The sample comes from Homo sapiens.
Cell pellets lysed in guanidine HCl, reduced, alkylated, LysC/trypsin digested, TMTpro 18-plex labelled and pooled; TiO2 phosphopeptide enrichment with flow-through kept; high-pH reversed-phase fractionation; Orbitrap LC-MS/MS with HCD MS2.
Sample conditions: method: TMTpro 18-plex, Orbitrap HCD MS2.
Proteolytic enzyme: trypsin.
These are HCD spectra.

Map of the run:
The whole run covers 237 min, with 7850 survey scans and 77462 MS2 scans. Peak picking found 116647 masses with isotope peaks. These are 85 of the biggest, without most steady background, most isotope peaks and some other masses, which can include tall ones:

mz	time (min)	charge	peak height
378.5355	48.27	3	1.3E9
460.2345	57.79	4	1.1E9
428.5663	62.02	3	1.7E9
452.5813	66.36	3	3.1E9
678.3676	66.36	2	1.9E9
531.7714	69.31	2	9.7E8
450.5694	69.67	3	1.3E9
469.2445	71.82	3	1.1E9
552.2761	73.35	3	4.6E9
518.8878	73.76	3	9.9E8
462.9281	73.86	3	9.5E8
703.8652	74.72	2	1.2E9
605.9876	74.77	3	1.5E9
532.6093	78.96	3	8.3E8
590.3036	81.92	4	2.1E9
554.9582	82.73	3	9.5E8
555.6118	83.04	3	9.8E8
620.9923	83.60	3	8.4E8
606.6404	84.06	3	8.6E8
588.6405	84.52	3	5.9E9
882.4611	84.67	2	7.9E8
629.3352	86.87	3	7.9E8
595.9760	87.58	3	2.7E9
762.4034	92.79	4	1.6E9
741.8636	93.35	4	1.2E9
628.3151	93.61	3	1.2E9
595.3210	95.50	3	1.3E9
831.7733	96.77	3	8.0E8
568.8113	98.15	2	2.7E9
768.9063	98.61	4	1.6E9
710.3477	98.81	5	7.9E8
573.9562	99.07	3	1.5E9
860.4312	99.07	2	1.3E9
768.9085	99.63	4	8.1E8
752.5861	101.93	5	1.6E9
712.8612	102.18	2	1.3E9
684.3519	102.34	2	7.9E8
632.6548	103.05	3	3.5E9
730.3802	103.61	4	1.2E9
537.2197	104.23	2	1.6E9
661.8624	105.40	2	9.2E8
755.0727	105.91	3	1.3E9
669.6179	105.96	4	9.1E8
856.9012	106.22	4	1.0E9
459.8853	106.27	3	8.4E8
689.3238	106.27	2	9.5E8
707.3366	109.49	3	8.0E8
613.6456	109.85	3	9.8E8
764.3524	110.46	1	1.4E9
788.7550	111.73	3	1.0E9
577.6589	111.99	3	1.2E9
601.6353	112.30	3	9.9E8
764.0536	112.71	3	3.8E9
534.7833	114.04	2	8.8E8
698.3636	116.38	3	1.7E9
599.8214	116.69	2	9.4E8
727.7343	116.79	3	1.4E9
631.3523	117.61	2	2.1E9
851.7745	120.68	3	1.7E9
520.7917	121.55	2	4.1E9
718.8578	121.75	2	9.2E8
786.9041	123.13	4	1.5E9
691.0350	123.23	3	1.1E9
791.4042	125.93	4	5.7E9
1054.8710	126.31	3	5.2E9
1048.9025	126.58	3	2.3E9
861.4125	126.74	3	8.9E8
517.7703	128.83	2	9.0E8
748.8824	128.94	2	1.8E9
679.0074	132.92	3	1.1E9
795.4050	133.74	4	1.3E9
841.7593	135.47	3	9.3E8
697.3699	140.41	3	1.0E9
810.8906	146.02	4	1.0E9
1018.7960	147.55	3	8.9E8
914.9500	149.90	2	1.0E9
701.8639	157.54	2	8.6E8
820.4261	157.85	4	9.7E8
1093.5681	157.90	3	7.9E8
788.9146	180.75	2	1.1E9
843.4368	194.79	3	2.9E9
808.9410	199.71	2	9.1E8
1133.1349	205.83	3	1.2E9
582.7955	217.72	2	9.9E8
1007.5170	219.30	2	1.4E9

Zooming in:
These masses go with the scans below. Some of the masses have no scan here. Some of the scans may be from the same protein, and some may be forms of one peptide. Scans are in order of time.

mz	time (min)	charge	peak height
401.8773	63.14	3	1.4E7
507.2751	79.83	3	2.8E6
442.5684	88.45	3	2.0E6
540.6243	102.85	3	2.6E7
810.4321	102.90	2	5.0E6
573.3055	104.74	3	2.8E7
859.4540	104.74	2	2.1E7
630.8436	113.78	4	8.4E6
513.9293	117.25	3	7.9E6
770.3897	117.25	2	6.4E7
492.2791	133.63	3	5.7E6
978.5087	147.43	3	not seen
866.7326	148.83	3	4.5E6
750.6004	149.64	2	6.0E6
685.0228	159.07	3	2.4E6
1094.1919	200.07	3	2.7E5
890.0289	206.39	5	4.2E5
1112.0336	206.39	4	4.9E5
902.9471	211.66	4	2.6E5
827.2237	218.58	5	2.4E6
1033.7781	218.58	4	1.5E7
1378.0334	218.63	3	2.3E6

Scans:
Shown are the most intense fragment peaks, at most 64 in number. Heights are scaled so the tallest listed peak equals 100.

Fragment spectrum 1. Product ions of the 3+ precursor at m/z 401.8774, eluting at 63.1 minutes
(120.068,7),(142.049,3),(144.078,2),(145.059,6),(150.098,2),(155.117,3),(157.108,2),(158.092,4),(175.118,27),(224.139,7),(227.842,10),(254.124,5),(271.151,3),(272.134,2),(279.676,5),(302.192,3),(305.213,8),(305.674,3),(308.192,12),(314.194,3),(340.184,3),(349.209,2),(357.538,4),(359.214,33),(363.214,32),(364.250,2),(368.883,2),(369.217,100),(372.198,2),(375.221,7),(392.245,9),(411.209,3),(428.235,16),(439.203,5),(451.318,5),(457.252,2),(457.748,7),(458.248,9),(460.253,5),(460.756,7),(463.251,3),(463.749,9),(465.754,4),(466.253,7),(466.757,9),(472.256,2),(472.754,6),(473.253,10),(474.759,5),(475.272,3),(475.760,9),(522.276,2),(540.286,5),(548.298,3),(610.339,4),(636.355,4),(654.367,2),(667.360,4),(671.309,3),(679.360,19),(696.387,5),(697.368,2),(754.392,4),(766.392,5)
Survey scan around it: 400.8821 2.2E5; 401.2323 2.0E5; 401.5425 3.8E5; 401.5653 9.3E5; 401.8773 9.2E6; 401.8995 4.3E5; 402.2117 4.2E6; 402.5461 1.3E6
Marked peaks: y1 (175.118), y4++ (279.676), b1 (392.245), y1-H2O (157.108), y1-NH3 (158.092), y2-NH3 (314.194), y3-NH3 (428.235), b3-H3PO4 (548.298), a1 (364.250), prec-H3PO4+++ (369.217), whole tag (305.213)
Sequence: (+304.21)-SS(+79.97)SLNRR, very weak, 35% / (+304.21)-SSS(+79.97)LNRR, very weak, 5% / something unlisted, weak, 60%
Too few site-determining ions to place the modification firmly.

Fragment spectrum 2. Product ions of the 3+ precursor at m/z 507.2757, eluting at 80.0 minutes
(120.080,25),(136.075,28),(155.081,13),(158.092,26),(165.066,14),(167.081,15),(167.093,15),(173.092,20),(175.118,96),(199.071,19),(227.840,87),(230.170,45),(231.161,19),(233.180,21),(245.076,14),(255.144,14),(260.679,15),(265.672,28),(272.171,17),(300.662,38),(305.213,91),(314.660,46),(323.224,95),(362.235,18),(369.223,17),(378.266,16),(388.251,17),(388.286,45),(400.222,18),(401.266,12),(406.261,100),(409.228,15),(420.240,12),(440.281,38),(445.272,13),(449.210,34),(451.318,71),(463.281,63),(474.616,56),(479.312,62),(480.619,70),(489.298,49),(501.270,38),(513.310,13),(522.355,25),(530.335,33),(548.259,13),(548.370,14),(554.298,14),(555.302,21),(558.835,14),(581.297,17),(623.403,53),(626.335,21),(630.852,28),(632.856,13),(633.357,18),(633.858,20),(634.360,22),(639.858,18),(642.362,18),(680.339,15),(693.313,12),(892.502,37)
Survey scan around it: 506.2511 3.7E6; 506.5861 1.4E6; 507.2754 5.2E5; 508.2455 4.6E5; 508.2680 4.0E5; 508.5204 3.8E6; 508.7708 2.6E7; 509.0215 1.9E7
Marked peaks: y1 (451.318), y2 (522.355), y3 (623.403), y6 (892.502), b1++ (231.161), b2++ (314.660), b5++ (449.210), b2-H3PO4 (530.335), b2-H3PO4++ (265.672), b5-H3PO4++ (400.222), prec-H3PO4+++ (474.616), prec-H2O+++ (501.270), whole tag (305.213)
Sequence: (+304.21)-RS(+79.97)PGDTAK(+304.21), very strong, 98%

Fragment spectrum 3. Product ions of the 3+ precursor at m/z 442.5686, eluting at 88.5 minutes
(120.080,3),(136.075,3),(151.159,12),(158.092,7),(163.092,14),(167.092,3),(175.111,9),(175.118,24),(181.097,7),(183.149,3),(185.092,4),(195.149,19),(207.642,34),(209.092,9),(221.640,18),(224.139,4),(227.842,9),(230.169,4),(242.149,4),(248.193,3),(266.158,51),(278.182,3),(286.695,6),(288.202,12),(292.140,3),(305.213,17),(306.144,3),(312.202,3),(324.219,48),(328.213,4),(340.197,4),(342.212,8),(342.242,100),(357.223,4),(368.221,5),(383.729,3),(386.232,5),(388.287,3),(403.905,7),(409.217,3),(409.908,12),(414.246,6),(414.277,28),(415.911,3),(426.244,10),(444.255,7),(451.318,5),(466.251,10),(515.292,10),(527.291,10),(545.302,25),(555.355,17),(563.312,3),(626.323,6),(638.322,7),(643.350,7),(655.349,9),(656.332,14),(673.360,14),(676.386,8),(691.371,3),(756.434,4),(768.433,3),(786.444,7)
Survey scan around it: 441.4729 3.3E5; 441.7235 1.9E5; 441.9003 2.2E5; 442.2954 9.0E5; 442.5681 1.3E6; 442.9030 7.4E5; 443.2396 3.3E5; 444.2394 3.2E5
Marked peaks: y1 (175.118), y2 (288.202), b1++ (221.640), b2 (555.355), b2++ (278.182), b3++ (342.212), y1-NH3 (158.092), y3-H3PO4 (357.223), y4-H3PO4 (444.255), y5-H3PO4 (545.302), y6-H3PO4 (673.360), y7-H3PO4 (786.444), b4-H2O++ (383.729), a1 (414.277), prec-H3PO4+++ (409.908), whole tag (305.213)
Sequence: (+304.21)-HLQTSS(+79.97)LR, weak, 60% / (+304.21)-HLQTS(+79.97)SLR, very weak, 20% / (+304.21)-HLQT(+79.97)SSLR, very weak, 15%
Too few site-determining ions to place the modification firmly.

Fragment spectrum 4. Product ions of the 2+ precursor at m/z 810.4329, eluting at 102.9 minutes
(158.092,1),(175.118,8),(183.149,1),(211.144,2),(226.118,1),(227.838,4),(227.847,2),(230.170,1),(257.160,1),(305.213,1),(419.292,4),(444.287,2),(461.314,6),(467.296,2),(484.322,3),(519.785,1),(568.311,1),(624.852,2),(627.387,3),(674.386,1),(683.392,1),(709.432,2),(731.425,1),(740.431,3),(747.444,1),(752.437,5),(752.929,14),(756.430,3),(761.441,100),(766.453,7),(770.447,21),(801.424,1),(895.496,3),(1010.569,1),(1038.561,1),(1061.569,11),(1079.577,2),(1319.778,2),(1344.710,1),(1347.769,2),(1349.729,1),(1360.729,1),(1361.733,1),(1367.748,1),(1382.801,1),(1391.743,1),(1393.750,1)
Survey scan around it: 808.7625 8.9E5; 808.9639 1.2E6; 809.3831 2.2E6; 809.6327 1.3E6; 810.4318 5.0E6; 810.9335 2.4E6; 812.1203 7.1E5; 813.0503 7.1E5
Marked peaks: y1 (175.118), y4 (484.322), y6 (709.432), y7 (766.453), y8 (895.496), b1 (461.314), y1-NH3 (158.092), y2-NH3 (257.160), y4-NH3 (467.296), y10-H3PO4 (1061.569), b3-H3PO4 (627.387), b4-H3PO4 (756.430), b7-H3PO4 (1038.561), b7-H3PO4++ (519.785), b8-H3PO4++ (568.311), b9-H3PO4++ (624.852), b10-H3PO4 (1347.769), b10-H3PO4++ (674.386), prec-H3PO4++ (761.441), prec-H2O++ (801.424), internal PL-CO (183.149), internal PL (211.144), internal PQ (226.118), whole tag (305.213)
Sequence: (+304.21)-RPS(+79.97)EGPQPLVR, very strong, 99%

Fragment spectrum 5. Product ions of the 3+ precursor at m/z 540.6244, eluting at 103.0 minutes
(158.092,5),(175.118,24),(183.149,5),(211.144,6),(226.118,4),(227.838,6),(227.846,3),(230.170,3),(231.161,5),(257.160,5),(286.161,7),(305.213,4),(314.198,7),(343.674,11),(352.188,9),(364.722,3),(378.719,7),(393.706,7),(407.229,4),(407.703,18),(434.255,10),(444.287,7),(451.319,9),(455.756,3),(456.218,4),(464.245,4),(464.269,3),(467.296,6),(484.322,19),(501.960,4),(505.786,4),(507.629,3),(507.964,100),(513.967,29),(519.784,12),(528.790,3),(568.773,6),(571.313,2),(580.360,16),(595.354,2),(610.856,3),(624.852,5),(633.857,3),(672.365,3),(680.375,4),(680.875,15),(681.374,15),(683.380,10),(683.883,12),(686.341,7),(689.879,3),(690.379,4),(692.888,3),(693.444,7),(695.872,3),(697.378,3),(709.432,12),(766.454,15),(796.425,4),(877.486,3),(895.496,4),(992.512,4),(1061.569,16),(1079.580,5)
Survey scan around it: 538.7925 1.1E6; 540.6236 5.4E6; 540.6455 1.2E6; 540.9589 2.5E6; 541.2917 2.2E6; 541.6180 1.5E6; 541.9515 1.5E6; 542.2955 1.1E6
Same neutral mass as scan 4, in a different charge state and at about the same time. Recurring here: that scan's y1, y4, y6, y7 and y8.
Marked peaks: y1 (175.118), y4 (484.322), y6 (709.432), y7 (766.454), y8 (895.496), b1++ (231.161), b5++ (456.218), b7++ (568.773), y1-NH3 (158.092), y2-NH3 (257.160), y4-NH3 (467.296), y5-NH3 (595.354), y8-H2O (877.486), y10-H3PO4 (1061.569), b3-H3PO4++ (314.198), b4-H3PO4++ (378.719), b5-H3PO4++ (407.229), b6-H3PO4++ (455.756), b7-H3PO4++ (519.784), b9-H3PO4++ (624.852), prec-H3PO4+++ (507.964), internal PL-CO (183.149), internal PL (211.144), internal PQ (226.118), whole tag (305.213)
Sequence: (+304.21)-RPS(+79.97)EGPQPLVR, very strong, 99%

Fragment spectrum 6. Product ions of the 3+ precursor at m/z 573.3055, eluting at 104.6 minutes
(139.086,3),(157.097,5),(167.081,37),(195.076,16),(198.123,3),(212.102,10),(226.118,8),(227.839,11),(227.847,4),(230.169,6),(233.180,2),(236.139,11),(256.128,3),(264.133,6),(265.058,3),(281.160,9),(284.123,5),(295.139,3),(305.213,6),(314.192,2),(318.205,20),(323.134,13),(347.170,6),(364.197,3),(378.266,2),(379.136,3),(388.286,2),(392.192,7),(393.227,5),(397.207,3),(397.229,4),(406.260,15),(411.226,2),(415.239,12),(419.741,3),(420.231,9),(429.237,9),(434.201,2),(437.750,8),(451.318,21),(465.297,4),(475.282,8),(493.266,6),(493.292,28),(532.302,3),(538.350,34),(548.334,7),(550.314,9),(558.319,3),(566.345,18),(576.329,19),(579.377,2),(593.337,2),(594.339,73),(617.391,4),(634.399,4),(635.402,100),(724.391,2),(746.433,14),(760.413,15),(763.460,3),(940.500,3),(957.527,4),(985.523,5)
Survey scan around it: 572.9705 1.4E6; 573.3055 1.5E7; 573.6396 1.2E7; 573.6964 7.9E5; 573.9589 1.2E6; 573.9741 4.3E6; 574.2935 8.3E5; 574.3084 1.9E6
Marked peaks: y1 (451.318), y2 (538.350), y3 (635.402), y3++ (318.205), y4 (763.460), b1 (406.260), b2 (493.292), b3 (594.339), y3-H2O (617.391), y4-NH3 (746.433), b2-H2O (475.282), b3-H2O (576.329), b5-H3PO4 (760.413), b7-H3PO4 (985.523), a1 (378.266), a2 (465.297), a3 (566.345), internal PQ-CO (198.123), internal PQ (226.118), internal PS(+79.97) (265.058), whole tag (305.213)
Sequence: (+304.21)-TSTPS(+79.97)PQPSK(+304.21), very strong, 98%

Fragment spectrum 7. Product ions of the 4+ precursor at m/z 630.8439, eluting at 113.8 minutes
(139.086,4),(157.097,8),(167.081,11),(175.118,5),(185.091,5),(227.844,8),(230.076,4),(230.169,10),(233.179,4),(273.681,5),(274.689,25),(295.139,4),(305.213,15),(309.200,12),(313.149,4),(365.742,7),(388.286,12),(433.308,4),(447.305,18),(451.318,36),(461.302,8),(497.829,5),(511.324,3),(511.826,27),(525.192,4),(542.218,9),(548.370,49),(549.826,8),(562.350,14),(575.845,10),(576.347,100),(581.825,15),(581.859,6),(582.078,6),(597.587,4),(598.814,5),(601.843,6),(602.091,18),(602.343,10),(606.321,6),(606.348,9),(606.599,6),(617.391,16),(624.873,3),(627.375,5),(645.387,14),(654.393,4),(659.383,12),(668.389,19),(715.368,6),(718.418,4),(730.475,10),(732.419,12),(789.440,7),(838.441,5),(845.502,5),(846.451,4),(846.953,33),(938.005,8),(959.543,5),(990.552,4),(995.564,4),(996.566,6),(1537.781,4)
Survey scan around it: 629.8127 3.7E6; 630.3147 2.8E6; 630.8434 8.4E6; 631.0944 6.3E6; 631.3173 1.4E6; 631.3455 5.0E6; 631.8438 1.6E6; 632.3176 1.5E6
Marked peaks: no ion series assigned
Sequence: unknown

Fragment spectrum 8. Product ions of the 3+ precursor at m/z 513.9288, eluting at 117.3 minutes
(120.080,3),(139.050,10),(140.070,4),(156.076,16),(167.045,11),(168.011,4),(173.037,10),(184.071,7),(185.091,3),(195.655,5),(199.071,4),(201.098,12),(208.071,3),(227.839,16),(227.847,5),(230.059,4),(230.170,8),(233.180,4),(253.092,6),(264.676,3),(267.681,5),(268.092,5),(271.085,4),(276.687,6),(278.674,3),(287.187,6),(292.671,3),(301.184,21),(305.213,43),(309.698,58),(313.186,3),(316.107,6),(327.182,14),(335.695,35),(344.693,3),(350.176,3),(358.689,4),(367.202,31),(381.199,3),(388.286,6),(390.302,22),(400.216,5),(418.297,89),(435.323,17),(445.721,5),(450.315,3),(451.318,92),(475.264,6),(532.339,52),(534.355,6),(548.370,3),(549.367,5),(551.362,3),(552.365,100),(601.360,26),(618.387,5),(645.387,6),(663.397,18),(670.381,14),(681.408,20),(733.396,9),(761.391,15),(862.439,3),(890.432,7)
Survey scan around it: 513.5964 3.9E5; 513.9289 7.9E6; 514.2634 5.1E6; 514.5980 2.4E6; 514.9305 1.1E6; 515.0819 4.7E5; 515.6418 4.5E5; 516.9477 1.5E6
Marked peaks: y1 (451.318), y2 (552.365), y2++ (276.687), y3 (681.408), b1 (418.297), b2 (532.339), y2-H2O (534.355), y2-H2O++ (267.681), y3-H2O (663.397), b3-H3PO4 (601.360), b4-H3PO4 (761.391), b5-H3PO4 (890.432), a1 (390.302), whole tag (305.213)
Sequence: (+304.21)-LNS(+79.97)C(+57.02)ETK(+304.21), very strong, 99%

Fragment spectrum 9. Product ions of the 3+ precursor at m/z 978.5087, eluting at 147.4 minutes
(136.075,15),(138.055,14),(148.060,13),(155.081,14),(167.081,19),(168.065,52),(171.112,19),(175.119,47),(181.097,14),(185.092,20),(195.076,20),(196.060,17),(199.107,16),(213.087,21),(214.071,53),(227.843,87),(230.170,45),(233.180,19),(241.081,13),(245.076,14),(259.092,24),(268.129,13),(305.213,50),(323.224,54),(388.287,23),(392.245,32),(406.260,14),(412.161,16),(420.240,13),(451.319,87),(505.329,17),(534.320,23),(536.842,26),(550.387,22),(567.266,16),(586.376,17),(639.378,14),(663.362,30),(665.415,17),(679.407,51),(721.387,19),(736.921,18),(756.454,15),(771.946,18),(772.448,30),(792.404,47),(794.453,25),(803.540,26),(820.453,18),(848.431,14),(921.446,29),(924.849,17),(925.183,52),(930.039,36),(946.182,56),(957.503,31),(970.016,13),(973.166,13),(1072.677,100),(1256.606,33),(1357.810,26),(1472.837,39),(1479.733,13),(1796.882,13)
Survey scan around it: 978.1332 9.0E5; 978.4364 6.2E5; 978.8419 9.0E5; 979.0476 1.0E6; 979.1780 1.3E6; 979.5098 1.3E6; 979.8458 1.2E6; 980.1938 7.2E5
Marked peaks: y1 (175.119), y4 (803.540), y7 (1072.677), y7++ (536.842), y8++ (586.376), y10 (1357.810), y10++ (679.407), b1 (392.245), b2 (505.329), b4-H3PO4 (721.387), b5-H3PO4 (820.453), whole tag (305.213)
Sequence: (+304.21)-SLM(+15.99)S(+79.97)VSGAETVNGEVPATPVK(+304.21)R, moderate, 75% / (+304.21)-SLM(+15.99)SVS(+79.97)GAETVNGEVPATPVK(+304.21)R, very weak, 15%
Too few site-determining ions to place the modification firmly.

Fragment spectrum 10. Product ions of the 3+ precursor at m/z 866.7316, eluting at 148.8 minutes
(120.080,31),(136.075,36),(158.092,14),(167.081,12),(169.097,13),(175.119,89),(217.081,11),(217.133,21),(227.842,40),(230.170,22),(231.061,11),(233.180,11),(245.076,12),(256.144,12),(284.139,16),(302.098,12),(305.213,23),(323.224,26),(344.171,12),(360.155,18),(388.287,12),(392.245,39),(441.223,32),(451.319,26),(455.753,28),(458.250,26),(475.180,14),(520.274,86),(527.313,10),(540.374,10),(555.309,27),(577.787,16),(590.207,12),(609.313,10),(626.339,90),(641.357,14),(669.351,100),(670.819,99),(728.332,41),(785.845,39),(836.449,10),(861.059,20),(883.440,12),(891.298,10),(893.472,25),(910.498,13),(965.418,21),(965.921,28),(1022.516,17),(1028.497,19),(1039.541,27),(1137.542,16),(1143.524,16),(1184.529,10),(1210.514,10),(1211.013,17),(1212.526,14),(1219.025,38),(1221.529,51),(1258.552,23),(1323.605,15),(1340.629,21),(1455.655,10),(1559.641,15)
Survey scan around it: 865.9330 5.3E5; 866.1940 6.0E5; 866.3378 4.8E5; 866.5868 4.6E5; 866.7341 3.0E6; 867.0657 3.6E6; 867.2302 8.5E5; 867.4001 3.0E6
Marked peaks: y1 (175.119), y3 (458.250), y5 (626.339), y8 (910.498), y8++ (455.753), y9 (1039.541), y9++ (520.274), y10++ (577.787), y12 (1340.629), y12++ (670.819), y13 (1455.655), y13++ (728.332), y14++ (785.845), y17++ (965.418), b1 (392.245), b2 (555.309), b3 (669.351), b6 (1028.497), b7 (1143.524), b8 (1258.552), b11 (1559.641), b19++ (1212.526), y1-NH3 (158.092), y2-NH3 (344.171), y3-NH3 (441.223), y5-NH3 (609.313), y7-NH3 (836.449), y8-NH3 (893.472), y9-NH3 (1022.516), y10-NH3 (1137.542), y12-NH3 (1323.605), a2 (527.313), a3 (641.357), prec-NH3+++ (861.059), internal PA (169.097), internal ED-CO (217.081), internal DD (231.061), internal ED (245.076), internal PW-CO (256.144), internal PW (284.139), internal DGE (302.098), internal PFD (360.155), internal PFDD (475.180), internal PFDDD (590.207), imm(F) (120.080), imm(Y) (136.075), whole tag (305.213), y17++ isotope (965.921)
Sequence: (+304.21)-SYNPFDDDGEDEGARPAPWR, very strong, 99%

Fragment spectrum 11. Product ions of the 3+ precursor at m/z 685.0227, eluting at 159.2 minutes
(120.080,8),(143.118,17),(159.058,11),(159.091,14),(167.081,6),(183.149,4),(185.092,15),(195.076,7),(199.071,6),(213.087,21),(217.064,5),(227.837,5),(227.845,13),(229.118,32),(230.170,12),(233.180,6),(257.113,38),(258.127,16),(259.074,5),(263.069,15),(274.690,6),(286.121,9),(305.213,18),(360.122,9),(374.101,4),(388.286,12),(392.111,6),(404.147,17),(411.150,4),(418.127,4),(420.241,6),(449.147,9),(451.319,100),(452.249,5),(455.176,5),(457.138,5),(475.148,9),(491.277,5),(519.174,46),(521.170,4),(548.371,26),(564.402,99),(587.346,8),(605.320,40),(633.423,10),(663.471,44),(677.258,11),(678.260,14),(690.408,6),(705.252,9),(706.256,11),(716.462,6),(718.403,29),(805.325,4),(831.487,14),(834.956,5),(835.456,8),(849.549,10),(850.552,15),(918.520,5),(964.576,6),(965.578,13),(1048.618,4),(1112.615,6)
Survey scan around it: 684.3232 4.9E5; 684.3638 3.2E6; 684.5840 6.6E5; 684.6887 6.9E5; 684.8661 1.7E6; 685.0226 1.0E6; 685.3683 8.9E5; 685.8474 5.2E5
Marked peaks: y1 (451.319), y2 (564.402), b1 (420.241), b2 (491.277), b3 (605.320), b4 (718.403), b5 (831.487), b6 (918.520), y3-H3PO4 (633.423), a4 (690.408), whole tag (305.213)
Sequence: (+304.21)-DANILSEQM(+15.99)S(+79.97)LK(+304.21), very strong, 98%

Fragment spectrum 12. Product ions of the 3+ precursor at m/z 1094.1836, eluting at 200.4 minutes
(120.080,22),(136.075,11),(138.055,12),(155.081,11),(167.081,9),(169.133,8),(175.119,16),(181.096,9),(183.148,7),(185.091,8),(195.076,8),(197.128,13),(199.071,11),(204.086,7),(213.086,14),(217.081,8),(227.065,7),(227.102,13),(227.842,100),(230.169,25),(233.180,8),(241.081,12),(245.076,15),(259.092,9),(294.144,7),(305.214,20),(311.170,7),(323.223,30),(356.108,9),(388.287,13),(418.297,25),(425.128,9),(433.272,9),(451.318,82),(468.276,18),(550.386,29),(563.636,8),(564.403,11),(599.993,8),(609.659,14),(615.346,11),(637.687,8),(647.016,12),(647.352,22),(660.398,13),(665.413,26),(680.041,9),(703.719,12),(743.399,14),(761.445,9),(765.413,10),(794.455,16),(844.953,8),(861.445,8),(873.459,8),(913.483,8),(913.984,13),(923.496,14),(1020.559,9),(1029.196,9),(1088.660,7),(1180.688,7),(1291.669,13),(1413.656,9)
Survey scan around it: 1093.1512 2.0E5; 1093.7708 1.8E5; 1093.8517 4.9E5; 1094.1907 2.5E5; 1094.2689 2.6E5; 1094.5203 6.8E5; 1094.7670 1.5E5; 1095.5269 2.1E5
Marked peaks: no ion series assigned
Sequence: no peptide assigned

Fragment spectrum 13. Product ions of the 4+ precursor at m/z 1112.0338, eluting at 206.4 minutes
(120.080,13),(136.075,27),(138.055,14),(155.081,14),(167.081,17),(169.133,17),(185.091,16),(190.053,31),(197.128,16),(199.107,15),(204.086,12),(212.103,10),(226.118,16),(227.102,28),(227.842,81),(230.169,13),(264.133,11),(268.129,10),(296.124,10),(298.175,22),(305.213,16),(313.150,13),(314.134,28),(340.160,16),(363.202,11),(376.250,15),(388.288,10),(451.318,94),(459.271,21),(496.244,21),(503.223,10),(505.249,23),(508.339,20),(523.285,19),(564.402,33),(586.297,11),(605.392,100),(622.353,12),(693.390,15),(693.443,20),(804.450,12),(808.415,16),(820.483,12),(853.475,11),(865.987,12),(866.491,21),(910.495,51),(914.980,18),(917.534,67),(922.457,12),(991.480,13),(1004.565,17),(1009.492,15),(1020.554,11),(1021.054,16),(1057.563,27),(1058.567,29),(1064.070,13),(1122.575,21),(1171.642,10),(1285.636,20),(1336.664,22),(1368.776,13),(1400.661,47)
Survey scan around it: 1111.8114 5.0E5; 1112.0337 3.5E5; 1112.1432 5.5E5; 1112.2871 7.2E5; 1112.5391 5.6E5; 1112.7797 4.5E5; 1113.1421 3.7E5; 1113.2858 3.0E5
Marked peaks: y1 (451.318), y2 (508.339), y3 (605.392), y6 (820.483), y7 (917.534), y7++ (459.271), y8 (1004.565), y12 (1368.776), y16++ (914.980), b1 (376.250), b2 (523.285), b3 (622.353), b4 (693.390), b5 (808.415), b6 (922.457), b7 (1009.492), b8 (1122.575), b9 (1285.636), b10 (1400.661), y16-H3PO4++ (865.987), b7-H2O (991.480), b10-CH4SO (1336.664), internal PG (155.081), internal PS-H2O (167.081), internal PV-CO (169.133), internal PS (185.091), internal PV (197.128), internal TP (199.107), internal PGG (212.103), internal PE (227.102), internal PVT (298.175), internal PGGT (313.150), imm(Y) (136.075), whole tag (305.213), y16-H3PO4++ isotope (866.491)
Sequence: (+304.21)-AM(+15.99)VADNSLYDPES(+79.97)PVTPSTPGSPPVS(+79.97)PGPLSPGGTPGK(+304.21), very weak, 25% / (+304.21)-AM(+15.99)VADNSLYDPESPVTPSTPGS(+79.97)PPVS(+79.97)PGPLSPGGTPGK(+304.21), very weak, 20% / (+304.21)-AM(+15.99)VADNSLYDPESPVT(+79.97)PSTPGSPPVS(+79.97)PGPLSPGGTPGK(+304.21), very weak, 10% / (+304.21)-AM(+15.99)VADNSLYDPESPVTPST(+79.97)PGSPPVS(+79.97)PGPLSPGGTPGK(+304.21), very weak, 10% / something unlisted, very weak, 35%
Too few site-determining ions to place the modification firmly.

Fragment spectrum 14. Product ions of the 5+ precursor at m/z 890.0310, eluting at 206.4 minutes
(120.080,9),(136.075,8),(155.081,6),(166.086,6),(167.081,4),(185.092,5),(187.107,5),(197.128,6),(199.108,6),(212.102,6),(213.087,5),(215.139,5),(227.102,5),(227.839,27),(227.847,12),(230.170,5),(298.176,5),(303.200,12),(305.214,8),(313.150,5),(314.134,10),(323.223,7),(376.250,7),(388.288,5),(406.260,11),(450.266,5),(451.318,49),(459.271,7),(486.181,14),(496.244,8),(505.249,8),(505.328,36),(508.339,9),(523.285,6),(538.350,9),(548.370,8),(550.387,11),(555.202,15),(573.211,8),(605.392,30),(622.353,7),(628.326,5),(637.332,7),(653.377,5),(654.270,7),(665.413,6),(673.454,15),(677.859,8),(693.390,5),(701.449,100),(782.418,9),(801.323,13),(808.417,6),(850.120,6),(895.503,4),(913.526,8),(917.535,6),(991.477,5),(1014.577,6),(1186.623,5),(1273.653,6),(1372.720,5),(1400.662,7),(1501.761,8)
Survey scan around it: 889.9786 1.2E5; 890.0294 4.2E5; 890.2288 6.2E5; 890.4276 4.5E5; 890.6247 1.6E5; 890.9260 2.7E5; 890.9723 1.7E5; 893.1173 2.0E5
Marked peaks: y1 (451.318), y2 (508.339), y3 (605.392), y3++ (303.200), y7 (917.535), y7++ (459.271), b1 (376.250), b2 (523.285), b3 (622.353), b4 (693.390), b5 (808.417), b10 (1400.662), y7-H2O++ (450.266), b7-H2O (991.477), internal PGG (212.102), internal PVT (298.176), internal PGGT (313.150), internal PES (314.134), imm(Y) (136.075), whole tag (305.214)
Sequence: (+304.21)-AM(+15.99)VADNSLYDPESPVTPSTPGSPPVS(+79.97)PGPLS(+79.97)PGGTPGK(+304.21) isolated at M+1, very weak, 10% / (+304.21)-AM(+15.99)VADNSLYDPES(+79.97)PVTPSTPGSPPVSPGPLS(+79.97)PGGTPGK(+304.21) isolated at M+1, very weak, 10% / (+304.21)-AM(+15.99)VADNSLYDPESPVTPSTPGS(+79.97)PPVSPGPLS(+79.97)PGGTPGK(+304.21) isolated at M+1, very weak, 10% / (+304.21)-AM(+15.99)VADNSLYDPES(+79.97)PVTPSTPGS(+79.97)PPVSPGPLSPGGTPGK(+304.21) isolated at M+1, very weak, 5% / something unlisted, moderate, 65%
Too few site-determining ions to place the modification firmly.

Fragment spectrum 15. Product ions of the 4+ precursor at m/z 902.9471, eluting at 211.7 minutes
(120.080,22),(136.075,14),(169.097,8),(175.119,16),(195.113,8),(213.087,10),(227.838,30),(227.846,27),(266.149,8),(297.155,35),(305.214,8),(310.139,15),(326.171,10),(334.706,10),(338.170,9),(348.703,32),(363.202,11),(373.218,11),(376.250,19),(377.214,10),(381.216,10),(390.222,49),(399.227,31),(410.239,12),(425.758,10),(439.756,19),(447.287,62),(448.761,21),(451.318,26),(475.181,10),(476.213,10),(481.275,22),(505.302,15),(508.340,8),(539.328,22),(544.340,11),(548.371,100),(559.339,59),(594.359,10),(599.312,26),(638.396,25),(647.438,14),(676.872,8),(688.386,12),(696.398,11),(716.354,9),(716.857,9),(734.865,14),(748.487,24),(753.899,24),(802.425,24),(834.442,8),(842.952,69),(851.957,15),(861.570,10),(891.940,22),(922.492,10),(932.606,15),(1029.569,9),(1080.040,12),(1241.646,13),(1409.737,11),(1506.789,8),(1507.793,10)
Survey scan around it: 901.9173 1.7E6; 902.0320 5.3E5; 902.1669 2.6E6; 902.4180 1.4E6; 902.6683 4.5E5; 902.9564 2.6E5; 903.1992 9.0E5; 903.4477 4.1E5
Marked peaks: y1 (175.119), y5 (539.328), y6 (638.396), y7++ (377.214), y9 (1029.569), y11 (1241.646), y13 (1409.737), y14 (1506.789), y14++ (753.899), y15++ (802.425), y16++ (851.957), b1 (376.250), b2 (447.287), b3 (544.340), y16-H2O++ (842.952), b7-H3PO4 (922.492), internal APP (266.149), internal PPD (310.139), internal PDL (326.171), internal APPP (363.202), imm(Y) (136.075), whole tag (305.214), y14 isotope (1507.793)
Sequence: (+304.21)-AAPPPDS(+79.97)PPAEDVYDVPPPAPDLYDVPPGLR, strong, 85% / something unlisted, very weak, 15%

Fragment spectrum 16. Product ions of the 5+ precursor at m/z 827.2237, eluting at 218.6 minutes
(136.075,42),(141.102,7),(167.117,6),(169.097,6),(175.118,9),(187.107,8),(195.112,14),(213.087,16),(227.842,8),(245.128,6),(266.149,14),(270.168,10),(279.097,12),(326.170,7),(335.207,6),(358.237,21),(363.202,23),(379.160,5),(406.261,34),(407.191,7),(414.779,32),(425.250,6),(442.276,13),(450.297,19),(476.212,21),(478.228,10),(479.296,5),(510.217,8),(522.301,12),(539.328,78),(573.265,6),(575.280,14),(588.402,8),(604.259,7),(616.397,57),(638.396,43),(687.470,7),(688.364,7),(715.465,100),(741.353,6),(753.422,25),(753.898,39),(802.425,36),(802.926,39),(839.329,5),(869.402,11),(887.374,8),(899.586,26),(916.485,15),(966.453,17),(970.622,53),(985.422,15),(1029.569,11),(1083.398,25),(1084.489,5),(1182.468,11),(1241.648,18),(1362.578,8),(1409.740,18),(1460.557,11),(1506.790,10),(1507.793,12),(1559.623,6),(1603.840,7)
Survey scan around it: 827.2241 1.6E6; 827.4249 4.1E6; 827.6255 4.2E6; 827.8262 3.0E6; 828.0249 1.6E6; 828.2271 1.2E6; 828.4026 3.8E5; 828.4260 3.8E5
Against scan 15, the neutral mass is about 523.32 Da heavier. The peaks in common include scan 15's y5, y6, y9, y11, y13, y14, y14++ and y15++. Moved by the same mass: that scan's b1 to 899.586 (b6 here), b2 to 970.622 (b7 here).
Marked peaks: y1 (175.118), y4 (442.276), y5 (539.328), y5++ (270.168), y6 (638.396), y7 (753.422), y8 (916.485), y9 (1029.569), y11 (1241.648), y13 (1409.740), y14 (1506.790), y14++ (753.898), y15 (1603.840), y15++ (802.425), b1 (406.261), b3 (616.397), b4 (715.465), b6 (899.586), b7 (970.622), y4-NH3 (425.250), y5-NH3 (522.301), a3 (588.402), a4 (687.470), internal AP-CO (141.102), internal PP-CO (167.117), internal AP (169.097), internal PP (195.112), internal PD (213.087), internal APP (266.149), internal YD (279.097), internal PDL (326.170), internal APPP (363.202), internal PPPD (407.191), internal PPAPD (478.228), internal PPAED (510.217), internal PPPAPD (575.280), internal PDLYD (604.259), imm(Y) (136.075), y15++ isotope (802.926), y14 isotope (1507.793)
Sequence: (+304.21)-TPLVLAAPPPDS(+79.97)PPAEDVYDVPPPAPDLYDVPPGLR, moderate, 80% / (+304.21)-TPLVLAAPPPDSPPAEDVY(+79.97)DVPPPAPDLYDVPPGLR, very weak, 10%
Too few site-determining ions to place the modification firmly.

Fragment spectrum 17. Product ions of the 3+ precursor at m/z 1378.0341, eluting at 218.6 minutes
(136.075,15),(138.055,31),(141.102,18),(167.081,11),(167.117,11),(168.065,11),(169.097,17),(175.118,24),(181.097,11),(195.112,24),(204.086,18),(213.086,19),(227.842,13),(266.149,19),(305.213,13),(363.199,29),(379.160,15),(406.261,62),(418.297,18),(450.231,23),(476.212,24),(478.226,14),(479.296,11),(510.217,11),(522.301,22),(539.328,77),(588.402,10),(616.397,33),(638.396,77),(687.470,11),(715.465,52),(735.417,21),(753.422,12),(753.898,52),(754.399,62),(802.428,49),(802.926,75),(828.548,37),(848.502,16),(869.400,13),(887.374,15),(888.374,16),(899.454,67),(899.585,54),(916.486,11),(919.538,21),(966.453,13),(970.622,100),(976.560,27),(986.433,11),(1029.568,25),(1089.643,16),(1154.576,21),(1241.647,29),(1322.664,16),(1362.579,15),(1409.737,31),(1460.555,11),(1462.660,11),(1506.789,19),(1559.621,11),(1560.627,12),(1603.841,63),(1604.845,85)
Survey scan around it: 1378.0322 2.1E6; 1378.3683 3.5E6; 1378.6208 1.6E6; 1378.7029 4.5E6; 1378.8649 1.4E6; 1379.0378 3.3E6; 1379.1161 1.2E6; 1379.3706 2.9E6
Against scan 15, this peptide measures about 523.32 Da heavier. The peaks in common include that scan's y5, y6, y9, y11, y13, y14, y14++ and y15++. Moved by the same mass: that scan's b1 to 899.585 (b6 here), b2 to 970.622 (b7 here).
Marked peaks: y1 (175.118), y5 (539.328), y6 (638.396), y7 (753.422), y8 (916.486), y9 (1029.568), y11 (1241.647), y13 (1409.737), y14 (1506.789), y14++ (753.898), y15 (1603.841), y15++ (802.428), b1 (406.261), b3 (616.397), b4 (715.465), b5 (828.548), b6 (899.585), b7 (970.622), y5-NH3 (522.301), y7-H2O (735.417), y8-NH3 (899.454), y8-NH3++ (450.231), a3 (588.402), a4 (687.470), internal AP-CO (141.102), internal PP-CO (167.117), internal AP (169.097), internal PP (195.112), internal PD (213.086), internal APP (266.149), internal APPP (363.199), internal PPAPD (478.226), internal PPAED (510.217), imm(Y) (136.075), whole tag (305.213), y14++ isotope (754.399), y15++ isotope (802.926), y15 isotope (1604.845)
Sequence: (+304.21)-TPLVLAAPPPDS(+79.97)PPAEDVYDVPPPAPDLYDVPPGLR, strong, 90%

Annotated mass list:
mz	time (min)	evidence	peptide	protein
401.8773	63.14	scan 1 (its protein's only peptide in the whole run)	(+304.21)-SS(+79.97)SLNRR (only a guess)	MAP7D3, if the peptide is right (rests on one peptide)
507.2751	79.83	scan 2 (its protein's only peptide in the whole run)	(+304.21)-RS(+79.97)PGDTAK(+304.21)	PEX19 (rests on one peptide)
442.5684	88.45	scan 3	(+304.21)-HLQTSS(+79.97)LR (site uncertain)	KIF24
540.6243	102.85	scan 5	(+304.21)-RPS(+79.97)EGPQPLVR	CAMSAP1
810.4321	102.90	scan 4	(+304.21)-RPS(+79.97)EGPQPLVR	CAMSAP1
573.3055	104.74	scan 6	(+304.21)-TSTPS(+79.97)PQPSK(+304.21)	SMC5
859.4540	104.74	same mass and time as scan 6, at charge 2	(+304.21)-TSTPS(+79.97)PQPSK(+304.21)	SMC5
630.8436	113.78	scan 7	not assigned	-
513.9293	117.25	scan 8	(+304.21)-LNS(+79.97)C(+57.02)ETK(+304.21)	CAMSAP1
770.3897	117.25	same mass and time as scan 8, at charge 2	(+304.21)-LNS(+79.97)C(+57.02)ETK(+304.21)	CAMSAP1
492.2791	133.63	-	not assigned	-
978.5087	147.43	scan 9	(+304.21)-SLM(+15.99)S(+79.97)VSGAETVNGEVPATPVK(+304.21)R (site uncertain)	RELL1
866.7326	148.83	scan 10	(+304.21)-SYNPFDDDGEDEGARPAPWR	SNAP29
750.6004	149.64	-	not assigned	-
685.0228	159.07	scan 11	(+304.21)-DANILSEQM(+15.99)S(+79.97)LK(+304.21)	CAMSAP1
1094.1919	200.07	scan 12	not assigned	-
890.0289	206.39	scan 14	(+304.21)-AM(+15.99)VADNSLYDPESPVTPSTPGSPPVS(+79.97)PGPLS(+79.97)PGGTPGK(+304.21) isolated at M+1 (only a guess)	RELL1, if the peptide is right
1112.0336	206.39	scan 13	(+304.21)-AM(+15.99)VADNSLYDPES(+79.97)PVTPSTPGSPPVS(+79.97)PGPLSPGGTPGK(+304.21) (only a guess)	RELL1, if the peptide is right
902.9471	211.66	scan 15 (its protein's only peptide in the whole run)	(+304.21)-AAPPPDS(+79.97)PPAEDVYDVPPPAPDLYDVPPGLR	BCAR1 (rests on one peptide)
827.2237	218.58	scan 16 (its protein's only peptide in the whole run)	(+304.21)-TPLVLAAPPPDS(+79.97)PPAEDVYDVPPPAPDLYDVPPGLR (site uncertain)	BCAR1 (rests on one peptide)
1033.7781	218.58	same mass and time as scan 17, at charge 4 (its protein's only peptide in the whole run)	(+304.21)-TPLVLAAPPPDS(+79.97)PPAEDVYDVPPPAPDLYDVPPGLR	BCAR1 (rests on one peptide)
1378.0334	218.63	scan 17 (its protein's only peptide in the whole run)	(+304.21)-TPLVLAAPPPDS(+79.97)PPAEDVYDVPPPAPDLYDVPPGLR	BCAR1 (rests on one peptide)

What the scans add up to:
- Scans 4, 5, 8 and 11: 3 peptides of Calmodulin-regulated spectrin-associated protein 1 (CAMSAP1, Q5T5Y3). These scans cover residues 627-637, 825-831 and 1187-1198 of its 1602 residues.
- Scans 15, 16 and 17: 2 peptides of Breast cancer anti-estrogen resistance protein 1 (BCAR1, P56945). These scans cover residues 344-379 of its 870 residues.